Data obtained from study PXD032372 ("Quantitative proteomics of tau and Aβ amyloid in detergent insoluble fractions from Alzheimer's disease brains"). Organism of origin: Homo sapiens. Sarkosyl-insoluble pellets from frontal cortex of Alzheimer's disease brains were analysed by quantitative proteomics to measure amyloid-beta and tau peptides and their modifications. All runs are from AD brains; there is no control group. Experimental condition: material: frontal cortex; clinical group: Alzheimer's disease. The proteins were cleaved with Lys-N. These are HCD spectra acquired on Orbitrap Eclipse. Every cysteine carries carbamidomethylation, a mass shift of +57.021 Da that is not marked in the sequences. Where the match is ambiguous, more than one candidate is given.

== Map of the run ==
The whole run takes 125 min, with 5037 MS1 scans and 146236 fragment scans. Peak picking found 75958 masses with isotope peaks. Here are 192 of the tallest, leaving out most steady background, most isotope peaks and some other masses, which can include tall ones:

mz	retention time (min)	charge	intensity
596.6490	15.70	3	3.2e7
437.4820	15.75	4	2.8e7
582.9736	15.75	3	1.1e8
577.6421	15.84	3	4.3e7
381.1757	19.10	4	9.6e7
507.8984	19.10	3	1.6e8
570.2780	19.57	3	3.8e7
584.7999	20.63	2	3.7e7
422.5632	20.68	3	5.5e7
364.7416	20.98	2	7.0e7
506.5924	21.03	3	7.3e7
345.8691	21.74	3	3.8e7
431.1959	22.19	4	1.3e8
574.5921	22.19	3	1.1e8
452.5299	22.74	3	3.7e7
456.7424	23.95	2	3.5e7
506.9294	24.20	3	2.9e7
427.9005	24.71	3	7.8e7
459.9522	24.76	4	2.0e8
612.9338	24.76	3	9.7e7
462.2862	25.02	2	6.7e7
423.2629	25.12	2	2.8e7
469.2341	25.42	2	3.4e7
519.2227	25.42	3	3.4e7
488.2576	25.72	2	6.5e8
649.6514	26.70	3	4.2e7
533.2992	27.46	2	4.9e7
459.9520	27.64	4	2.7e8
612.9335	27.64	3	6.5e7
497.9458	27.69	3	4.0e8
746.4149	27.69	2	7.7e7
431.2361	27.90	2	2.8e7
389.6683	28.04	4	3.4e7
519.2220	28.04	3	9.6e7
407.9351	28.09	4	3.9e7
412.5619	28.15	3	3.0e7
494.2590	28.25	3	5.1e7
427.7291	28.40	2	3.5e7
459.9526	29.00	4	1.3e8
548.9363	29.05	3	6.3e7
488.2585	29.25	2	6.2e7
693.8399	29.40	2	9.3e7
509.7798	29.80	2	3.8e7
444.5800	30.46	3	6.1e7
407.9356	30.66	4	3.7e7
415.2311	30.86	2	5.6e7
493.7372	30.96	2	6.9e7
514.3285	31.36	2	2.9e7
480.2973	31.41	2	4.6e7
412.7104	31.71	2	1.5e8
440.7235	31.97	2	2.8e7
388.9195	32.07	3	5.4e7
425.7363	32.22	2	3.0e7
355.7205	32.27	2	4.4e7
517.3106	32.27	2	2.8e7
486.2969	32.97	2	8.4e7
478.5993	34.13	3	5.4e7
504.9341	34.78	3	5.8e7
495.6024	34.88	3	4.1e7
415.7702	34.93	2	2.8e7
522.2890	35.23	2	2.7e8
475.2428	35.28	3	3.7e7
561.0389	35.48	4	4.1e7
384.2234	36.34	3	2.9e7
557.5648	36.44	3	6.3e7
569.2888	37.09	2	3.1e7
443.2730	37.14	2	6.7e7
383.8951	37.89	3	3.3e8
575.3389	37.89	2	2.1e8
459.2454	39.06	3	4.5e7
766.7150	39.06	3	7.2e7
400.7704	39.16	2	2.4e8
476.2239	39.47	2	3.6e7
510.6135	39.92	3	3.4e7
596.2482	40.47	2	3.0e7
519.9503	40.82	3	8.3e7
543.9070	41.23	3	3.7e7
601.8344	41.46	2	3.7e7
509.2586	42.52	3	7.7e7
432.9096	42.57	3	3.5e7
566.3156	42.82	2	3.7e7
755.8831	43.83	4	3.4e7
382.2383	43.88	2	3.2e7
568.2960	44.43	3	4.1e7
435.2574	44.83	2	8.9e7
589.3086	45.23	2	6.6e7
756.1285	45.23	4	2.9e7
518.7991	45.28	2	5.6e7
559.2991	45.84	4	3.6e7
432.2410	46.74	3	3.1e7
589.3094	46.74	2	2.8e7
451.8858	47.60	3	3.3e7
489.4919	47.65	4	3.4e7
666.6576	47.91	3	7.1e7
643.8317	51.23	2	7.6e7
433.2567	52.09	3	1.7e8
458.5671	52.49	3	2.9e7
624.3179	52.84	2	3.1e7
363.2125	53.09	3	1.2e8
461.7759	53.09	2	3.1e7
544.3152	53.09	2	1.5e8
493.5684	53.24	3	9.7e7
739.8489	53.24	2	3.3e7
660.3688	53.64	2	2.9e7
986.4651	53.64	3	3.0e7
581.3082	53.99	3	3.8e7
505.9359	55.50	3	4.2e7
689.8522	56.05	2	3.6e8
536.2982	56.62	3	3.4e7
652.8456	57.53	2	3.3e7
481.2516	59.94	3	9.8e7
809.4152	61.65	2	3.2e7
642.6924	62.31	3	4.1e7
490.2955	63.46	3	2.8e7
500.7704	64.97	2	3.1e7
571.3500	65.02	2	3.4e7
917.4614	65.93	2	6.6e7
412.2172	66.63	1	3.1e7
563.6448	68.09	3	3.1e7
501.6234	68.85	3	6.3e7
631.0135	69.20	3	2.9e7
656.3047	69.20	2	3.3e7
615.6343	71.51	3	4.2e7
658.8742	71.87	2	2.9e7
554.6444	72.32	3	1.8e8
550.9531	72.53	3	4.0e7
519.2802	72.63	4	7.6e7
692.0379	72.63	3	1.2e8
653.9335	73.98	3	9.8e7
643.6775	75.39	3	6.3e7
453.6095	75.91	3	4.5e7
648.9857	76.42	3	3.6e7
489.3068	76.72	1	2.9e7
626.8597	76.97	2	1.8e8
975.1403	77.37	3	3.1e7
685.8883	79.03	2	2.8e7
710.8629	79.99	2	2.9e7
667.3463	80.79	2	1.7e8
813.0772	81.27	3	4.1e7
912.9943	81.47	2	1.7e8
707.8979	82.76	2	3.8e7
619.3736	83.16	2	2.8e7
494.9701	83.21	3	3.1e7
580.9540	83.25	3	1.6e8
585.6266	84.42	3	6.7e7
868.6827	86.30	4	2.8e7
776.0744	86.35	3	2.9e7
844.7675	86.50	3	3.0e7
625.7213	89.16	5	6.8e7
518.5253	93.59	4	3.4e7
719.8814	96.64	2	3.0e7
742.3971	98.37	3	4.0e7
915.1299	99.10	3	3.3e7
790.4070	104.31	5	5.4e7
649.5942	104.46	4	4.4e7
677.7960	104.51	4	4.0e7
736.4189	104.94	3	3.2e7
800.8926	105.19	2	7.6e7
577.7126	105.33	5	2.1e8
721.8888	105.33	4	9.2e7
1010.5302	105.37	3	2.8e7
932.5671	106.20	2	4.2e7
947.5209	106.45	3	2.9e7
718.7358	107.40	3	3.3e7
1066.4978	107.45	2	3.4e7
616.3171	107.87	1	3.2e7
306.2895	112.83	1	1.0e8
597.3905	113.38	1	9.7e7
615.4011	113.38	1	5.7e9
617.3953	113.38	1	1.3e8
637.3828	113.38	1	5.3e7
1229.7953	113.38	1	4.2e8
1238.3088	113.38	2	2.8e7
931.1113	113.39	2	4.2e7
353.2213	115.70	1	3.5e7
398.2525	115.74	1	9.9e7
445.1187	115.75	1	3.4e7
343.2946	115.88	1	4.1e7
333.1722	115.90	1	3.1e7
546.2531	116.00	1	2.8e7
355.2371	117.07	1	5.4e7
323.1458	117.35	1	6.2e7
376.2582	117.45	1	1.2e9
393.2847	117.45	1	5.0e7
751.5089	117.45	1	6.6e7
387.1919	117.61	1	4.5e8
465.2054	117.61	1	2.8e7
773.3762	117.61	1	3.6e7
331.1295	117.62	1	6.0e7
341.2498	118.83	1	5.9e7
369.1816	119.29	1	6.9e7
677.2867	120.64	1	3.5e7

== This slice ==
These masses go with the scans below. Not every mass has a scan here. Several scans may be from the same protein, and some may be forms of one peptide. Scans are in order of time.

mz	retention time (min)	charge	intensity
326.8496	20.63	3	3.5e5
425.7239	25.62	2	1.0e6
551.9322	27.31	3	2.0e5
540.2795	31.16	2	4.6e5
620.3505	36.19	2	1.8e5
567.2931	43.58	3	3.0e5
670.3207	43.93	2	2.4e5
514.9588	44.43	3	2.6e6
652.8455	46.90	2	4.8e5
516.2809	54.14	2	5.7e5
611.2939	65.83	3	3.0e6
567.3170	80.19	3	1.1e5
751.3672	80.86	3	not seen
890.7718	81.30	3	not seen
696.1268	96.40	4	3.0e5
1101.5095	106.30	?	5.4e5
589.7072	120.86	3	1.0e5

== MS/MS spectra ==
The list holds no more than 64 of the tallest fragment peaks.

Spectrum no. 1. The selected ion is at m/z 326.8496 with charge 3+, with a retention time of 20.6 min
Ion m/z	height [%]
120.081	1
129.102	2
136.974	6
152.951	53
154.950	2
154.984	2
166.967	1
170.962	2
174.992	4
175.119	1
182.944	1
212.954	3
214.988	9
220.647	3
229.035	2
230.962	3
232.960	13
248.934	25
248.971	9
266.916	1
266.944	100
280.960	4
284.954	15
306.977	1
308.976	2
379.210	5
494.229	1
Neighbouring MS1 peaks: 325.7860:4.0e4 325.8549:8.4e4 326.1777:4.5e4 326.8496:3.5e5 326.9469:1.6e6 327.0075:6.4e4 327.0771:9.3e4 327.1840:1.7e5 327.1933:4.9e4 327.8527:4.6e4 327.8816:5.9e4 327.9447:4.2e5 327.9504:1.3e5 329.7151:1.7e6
Assignment: KKDLDGFR [medium]
From: UTP--glucose-1-phosphate uridylyltransferase (UGP2, Q16851), if the peptide is right
Ion assignments: immonium F (120.081) | b2++ (129.102) | y1 (175.119) | y3 (379.210) | y4 (494.229)

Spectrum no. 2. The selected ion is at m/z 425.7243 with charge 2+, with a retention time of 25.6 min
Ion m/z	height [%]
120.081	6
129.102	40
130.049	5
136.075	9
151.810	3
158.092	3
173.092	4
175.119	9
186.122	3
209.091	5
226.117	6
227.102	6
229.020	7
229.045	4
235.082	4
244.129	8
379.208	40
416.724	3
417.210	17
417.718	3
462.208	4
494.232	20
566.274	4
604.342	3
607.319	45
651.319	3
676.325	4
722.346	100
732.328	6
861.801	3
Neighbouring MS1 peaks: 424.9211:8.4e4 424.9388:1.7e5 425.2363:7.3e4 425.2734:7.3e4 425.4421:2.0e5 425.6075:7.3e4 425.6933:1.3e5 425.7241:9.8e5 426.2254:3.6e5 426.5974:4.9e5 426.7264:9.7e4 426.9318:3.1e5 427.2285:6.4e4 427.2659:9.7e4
Assignment: KDLDGFR [high]
From: UTP--glucose-1-phosphate uridylyltransferase (UGP2, Q16851)
Ion assignments: immonium F (120.081) | y1-NH3 (158.092) | y1 (175.119) | b2-H2O (226.117) | b2-NH3 (227.102) | b2 (244.129) | y3 (379.208) | precursor-NH3++ (417.210) | y4 (494.232) | y5 (607.319) | b6 (676.325) | y6 (722.346)

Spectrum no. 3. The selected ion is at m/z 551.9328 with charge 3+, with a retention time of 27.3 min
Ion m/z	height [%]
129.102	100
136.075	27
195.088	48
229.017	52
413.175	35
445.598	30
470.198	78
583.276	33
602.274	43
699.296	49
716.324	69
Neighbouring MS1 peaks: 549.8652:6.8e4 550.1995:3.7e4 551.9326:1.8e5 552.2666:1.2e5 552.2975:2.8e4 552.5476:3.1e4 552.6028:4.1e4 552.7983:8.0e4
Assignment: KTENENLNQIGHQE [fairly high]
From: Metabotropic glycine receptor (GPR158, Q5T848)
Ion assignments: GH internal (195.088) | y3 (413.175) | y4 (470.198) | y5 (583.276) | b5 (602.274) | b6-NH3 (699.296) | b6 (716.324)

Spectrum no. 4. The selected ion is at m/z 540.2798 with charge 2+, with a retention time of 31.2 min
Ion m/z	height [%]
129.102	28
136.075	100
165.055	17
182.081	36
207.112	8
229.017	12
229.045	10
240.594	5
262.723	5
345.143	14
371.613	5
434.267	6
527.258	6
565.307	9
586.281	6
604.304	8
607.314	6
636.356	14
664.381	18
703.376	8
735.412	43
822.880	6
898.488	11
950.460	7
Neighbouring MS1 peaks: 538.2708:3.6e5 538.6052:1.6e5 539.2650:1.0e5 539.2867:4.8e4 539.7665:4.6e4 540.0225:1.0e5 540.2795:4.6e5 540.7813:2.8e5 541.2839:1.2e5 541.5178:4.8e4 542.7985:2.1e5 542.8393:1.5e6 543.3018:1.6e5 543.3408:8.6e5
Assignment: KHVEAVAYY [high]
From: Small glutamine-rich tetratricopeptide repeat-containing protein alpha (SGTA, O43765)
Ion assignments: immonium Y (136.075) | y1 (182.081) | y2 (345.143) | b5 (565.307) | y5 (586.281) | b6 (664.381) | b7 (735.412) | b8 (898.488)

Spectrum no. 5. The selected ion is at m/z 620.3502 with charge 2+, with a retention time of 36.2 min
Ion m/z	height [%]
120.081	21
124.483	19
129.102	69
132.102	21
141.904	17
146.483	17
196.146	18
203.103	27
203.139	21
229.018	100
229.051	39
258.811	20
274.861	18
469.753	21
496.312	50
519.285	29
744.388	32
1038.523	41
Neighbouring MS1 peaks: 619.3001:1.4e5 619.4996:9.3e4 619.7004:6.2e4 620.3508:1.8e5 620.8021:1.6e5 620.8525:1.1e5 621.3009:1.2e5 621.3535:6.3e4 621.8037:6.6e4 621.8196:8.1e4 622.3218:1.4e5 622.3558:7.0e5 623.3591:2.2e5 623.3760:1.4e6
Assignment: KKEETQPPVAL [fairly high]
From: SERPINE1 mRNA-binding protein 1 (SERBP1, Q8NC51)
Ion assignments: y1 (132.102) | y2 (203.139) | b8++ (469.753) | y5 (496.312) | b9++ (519.285) | b6 (744.388)

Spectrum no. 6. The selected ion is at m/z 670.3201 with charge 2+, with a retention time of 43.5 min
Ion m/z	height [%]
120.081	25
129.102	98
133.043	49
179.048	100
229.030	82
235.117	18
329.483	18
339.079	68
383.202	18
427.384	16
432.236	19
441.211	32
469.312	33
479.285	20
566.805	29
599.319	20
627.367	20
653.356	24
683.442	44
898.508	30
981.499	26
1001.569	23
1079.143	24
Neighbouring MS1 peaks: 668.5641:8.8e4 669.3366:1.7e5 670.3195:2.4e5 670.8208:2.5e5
Assignment: KGAIVTISSGSCC [fairly high]
From: Inactive hydroxysteroid dehydrogenase-like protein 1 (HSDL1, Q3SXM5)
Ion assignments: immonium C(cam) (133.043) | y1 (179.048) | y2 (339.079) | b5 (469.312) | b7 (683.442)

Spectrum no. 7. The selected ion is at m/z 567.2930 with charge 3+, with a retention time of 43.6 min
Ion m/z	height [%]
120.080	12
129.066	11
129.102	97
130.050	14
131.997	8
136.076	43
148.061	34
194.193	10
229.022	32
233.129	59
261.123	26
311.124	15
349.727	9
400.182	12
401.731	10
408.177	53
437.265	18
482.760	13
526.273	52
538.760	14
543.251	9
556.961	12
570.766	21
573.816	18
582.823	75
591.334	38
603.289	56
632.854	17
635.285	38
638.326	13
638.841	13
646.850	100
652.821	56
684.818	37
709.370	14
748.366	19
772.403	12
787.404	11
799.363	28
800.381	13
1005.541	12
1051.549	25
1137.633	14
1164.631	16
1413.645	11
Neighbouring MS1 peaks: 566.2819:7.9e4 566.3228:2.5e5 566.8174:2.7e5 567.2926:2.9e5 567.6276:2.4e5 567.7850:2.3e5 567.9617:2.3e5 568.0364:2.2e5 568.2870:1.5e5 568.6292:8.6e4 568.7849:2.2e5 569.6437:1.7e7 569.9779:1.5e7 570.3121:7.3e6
Assignment: KIQRPPEDSIQPYE [fairly high]
From: UTP--glucose-1-phosphate uridylyltransferase (UGP2, Q16851)
Ion assignments: y1-H2O (130.050) | immonium Y (136.076) | y1 (148.061) | y2 (311.124) | y3 (408.177) | b8++ (482.760) | b9++ (526.273) | b10-H2O++ (573.816) | b10++ (582.823) | b11-NH3++ (638.326) | b11++ (646.850) | b9 (1051.549) | b10 (1164.631)

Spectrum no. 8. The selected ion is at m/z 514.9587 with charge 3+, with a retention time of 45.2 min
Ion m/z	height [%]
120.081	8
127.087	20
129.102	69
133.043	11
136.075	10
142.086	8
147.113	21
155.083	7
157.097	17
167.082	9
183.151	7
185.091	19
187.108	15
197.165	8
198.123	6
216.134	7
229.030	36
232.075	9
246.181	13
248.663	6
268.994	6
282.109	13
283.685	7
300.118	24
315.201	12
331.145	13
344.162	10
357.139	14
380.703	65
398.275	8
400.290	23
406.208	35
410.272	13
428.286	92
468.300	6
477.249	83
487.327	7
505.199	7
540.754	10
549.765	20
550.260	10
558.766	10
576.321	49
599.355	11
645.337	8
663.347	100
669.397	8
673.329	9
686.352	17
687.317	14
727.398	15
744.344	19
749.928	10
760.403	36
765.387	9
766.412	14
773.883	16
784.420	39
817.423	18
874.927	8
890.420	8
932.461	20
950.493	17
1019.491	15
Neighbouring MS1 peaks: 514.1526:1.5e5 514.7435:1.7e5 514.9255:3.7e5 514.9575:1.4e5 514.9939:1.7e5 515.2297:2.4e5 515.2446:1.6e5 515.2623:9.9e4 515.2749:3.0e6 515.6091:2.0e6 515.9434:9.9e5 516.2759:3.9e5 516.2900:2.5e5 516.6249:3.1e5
Assignment: KFLEQNGQLGKPLA [low]
From: Nesprin-1 (SYNE1, Q8NF91), if the peptide is right
Ion assignments: immonium F (120.081) | b6++ (380.703) | y4 (428.286) | b6 (760.403) | b7 (817.423)

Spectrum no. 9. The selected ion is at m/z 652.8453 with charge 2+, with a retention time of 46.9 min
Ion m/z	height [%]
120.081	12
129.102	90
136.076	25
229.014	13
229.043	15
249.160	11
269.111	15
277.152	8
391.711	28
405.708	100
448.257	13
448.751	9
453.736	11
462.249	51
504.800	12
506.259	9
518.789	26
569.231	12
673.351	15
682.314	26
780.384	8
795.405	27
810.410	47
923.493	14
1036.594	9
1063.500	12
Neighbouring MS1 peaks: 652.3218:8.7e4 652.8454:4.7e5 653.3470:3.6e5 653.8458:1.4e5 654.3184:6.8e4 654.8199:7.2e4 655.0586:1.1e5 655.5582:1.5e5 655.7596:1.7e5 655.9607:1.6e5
Assignment: KITDSAGHILYS [fairly high]
From: Transmembrane emp24 domain-containing protein 10 (TMED10, P49755)
Ion assignments: immonium Y (136.076) | LY-CO internal (249.160) | y2 (269.111) | LY internal (277.152) | b8++ (405.708) | b9-NH3++ (453.736) | b9++ (462.249) | b10++ (518.789) | b7 (673.351) | b8 (810.410) | b9 (923.493) | y10 (1063.500)

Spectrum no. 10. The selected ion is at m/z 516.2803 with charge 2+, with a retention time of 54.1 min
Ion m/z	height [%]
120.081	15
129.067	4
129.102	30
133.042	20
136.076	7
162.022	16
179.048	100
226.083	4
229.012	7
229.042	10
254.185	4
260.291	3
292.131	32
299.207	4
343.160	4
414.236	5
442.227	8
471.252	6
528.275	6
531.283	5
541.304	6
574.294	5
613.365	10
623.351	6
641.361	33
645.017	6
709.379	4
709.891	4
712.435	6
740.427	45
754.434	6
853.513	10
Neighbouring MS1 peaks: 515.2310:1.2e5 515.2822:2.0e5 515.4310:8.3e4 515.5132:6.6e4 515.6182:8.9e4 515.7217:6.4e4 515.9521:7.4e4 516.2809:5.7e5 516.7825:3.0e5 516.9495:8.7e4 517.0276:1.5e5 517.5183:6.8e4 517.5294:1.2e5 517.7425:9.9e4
Assignment: KAVGDGIVLC [high]
From: Plastin-3 (PLS3, P13797)
Ion assignments: immonium C(cam) (133.042) | y1 (179.048) | y2 (292.131) | b3 (299.207) | AVGD internal (343.160) | b5 (471.252) | b6 (528.275) | a7 (613.365) | b7-H2O (623.351) | b7 (641.361) | a8 (712.435) | b8 (740.427) | b9 (853.513)

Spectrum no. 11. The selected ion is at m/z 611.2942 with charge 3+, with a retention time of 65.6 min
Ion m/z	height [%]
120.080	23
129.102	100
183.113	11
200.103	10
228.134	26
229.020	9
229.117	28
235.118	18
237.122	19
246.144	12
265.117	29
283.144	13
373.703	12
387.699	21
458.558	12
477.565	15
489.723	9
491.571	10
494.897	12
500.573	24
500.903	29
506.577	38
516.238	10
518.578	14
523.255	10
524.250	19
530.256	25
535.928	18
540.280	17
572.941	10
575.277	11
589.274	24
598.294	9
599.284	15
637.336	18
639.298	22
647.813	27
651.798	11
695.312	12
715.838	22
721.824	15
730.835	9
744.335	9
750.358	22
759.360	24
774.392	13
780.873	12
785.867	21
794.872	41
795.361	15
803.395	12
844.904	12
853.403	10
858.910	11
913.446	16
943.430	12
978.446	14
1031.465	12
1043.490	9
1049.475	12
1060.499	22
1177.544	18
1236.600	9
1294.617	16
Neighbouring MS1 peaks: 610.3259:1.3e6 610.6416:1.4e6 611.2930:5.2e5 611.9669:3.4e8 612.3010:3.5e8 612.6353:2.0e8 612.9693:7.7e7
Assignment: KENSAPLEENTTGKNEA [low] or EKGSGGSGGGSQPRAERSQ [very low]
More than one sequence is compatible with the scan.
From: Zinc finger protein 131 (ZNF131, P52739), if the peptide is right
Ion assignments under the best match: b5 (530.256) | b11-H2O++ (598.294) | y14++ (730.835) | b14++ (750.358)

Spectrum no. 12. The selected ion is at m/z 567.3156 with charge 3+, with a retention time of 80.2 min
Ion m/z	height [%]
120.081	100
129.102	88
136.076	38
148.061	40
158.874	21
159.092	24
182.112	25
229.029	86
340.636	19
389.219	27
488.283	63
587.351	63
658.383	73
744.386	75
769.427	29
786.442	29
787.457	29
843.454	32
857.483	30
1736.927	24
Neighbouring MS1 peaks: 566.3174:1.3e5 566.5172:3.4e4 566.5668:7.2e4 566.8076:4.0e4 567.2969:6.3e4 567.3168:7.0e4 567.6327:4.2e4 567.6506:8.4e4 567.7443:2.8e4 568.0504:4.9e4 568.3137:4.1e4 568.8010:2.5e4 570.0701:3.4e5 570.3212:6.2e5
Assignment: KQTSLDAVAQAVVDRV [fairly high]
From: TGF-beta-activated kinase 1 and MAP3K7-binding protein 1 (TAB1, Q15750)
Ion assignments: b2-H2O++ (120.081) | y3 (389.219) | y4 (488.283) | y5 (587.351) | y6 (658.383) | b7 (744.386) | y7-NH3 (769.427) | y7 (786.442) | b8 (843.454) | y8 (857.483)

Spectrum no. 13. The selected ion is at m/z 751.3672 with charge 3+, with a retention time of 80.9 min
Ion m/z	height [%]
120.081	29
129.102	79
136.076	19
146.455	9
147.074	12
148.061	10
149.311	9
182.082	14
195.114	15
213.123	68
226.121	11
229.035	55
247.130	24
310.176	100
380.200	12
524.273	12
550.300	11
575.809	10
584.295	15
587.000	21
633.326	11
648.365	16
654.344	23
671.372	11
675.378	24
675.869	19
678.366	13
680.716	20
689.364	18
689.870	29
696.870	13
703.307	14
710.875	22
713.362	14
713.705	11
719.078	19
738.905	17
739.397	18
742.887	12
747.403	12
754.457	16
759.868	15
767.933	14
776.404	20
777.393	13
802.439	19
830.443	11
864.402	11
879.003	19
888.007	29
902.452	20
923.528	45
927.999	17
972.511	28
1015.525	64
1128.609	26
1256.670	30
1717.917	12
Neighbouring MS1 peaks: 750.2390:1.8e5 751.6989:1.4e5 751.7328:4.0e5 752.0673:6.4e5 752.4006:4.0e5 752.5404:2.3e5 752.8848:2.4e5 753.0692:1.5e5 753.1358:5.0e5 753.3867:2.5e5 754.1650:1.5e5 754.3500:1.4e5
Assignment: not identified

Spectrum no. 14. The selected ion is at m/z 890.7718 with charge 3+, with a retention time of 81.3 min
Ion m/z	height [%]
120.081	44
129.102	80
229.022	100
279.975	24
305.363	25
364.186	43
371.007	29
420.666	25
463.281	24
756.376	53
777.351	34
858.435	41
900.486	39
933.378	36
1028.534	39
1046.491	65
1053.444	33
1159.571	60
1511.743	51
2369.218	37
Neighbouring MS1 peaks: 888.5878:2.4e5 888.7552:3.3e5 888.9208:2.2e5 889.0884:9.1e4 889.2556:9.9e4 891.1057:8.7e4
Assignment: KACDELTDILPEQEQQGLQEAVR [low]
From: Nesprin-1 (SYNE1, Q8NF91), if the peptide is right
Ion assignments: y13++ (756.376) | y8 (900.486) | y9 (1028.534) | b9 (1046.491) | b10 (1159.571) | y13 (1511.743)

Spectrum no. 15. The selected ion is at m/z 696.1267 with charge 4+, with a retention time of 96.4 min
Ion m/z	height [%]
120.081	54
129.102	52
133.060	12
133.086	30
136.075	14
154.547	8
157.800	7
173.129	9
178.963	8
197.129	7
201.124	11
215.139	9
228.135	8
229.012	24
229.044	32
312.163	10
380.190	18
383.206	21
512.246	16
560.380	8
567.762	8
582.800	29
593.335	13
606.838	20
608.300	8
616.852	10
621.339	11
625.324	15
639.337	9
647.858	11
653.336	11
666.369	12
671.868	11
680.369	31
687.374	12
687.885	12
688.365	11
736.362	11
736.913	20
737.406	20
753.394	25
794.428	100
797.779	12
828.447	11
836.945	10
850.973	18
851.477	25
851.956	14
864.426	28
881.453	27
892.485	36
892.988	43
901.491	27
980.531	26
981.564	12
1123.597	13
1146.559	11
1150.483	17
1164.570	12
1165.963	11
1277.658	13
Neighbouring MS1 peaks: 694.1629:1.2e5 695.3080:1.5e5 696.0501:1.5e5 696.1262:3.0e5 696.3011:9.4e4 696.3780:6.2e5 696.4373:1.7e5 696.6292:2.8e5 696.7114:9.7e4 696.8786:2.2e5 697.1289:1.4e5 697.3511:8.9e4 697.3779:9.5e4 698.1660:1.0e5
Assignment: KSLIGVRNENTFLDLTVQQIEHLN [high]
From: UTP--glucose-1-phosphate uridylyltransferase (UGP2, Q16851)
Ion assignments: immonium F (120.081) | y1 (133.060) | SL-CO internal (173.129) | LT-H2O internal (197.129) | SL internal (201.124) | LT internal (215.139) | y2-H2O (228.135) | IEH internal (380.190) | y3 (383.206) | y4 (512.246) | b11++ (606.838) | y5-NH3 (608.300) | y5 (625.324) | b12-NH3++ (671.868) | b12++ (680.369) | y6-NH3 (736.362) | b13++ (736.913) | y6 (753.394) | b14++ (794.428) | b15++ (850.973) | b15++ 13C (851.477) | y7-NH3 (864.426) | y7 (881.453) | b16-H2O++ (892.485) | b16-NH3++ (892.988) | b16++ (901.491) | y8 (980.531)

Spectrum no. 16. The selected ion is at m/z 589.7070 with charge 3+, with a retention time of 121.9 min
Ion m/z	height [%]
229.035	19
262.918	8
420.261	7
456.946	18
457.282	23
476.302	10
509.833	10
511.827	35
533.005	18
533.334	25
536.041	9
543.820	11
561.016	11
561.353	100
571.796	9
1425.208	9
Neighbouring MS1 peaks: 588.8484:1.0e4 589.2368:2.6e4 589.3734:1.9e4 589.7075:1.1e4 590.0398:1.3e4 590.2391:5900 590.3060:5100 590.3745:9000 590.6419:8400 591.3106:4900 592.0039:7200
Assignment: none found

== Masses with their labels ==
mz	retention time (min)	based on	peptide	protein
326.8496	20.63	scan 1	KKDLDGFR (uncertain)	UGP2, if the peptide is right
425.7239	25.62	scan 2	KDLDGFR	UGP2
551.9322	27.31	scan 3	KTENENLNQIGHQE	GPR158
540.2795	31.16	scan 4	KHVEAVAYY	SGTA
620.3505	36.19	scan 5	KKEETQPPVAL	SERBP1
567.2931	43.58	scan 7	KIQRPPEDSIQPYE	UGP2
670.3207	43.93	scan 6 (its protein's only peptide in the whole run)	KGAIVTISSGSCC	HSDL1 (rests on one peptide)
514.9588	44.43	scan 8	KFLEQNGQLGKPLA (uncertain)	SYNE1, if the peptide is right
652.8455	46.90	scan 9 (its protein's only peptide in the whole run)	KITDSAGHILYS	TMED10 (rests on one peptide)
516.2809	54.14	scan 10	KAVGDGIVLC	PLS3
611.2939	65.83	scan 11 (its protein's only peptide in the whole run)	KENSAPLEENTTGKNEA (only a guess)	ZNF131, if the peptide is right (rests on one peptide)
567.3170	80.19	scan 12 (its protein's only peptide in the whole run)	KQTSLDAVAQAVVDRV	TAB1 (rests on one peptide)
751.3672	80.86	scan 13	unlabelled	-
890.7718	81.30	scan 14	KACDELTDILPEQEQQGLQEAVR (uncertain)	SYNE1, if the peptide is right
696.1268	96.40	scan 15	KSLIGVRNENTFLDLTVQQIEHLN	UGP2
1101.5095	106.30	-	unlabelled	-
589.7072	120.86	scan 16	unlabelled	-

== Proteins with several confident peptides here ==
- Scans 2, 7 and 15: 3 peptides of UTP--glucose-1-phosphate uridylyltransferase (UGP2, Q16851). These scans cover residues 53-59, 77-90 and 127-150 of its 508 residues. Scan 1 may belong here too.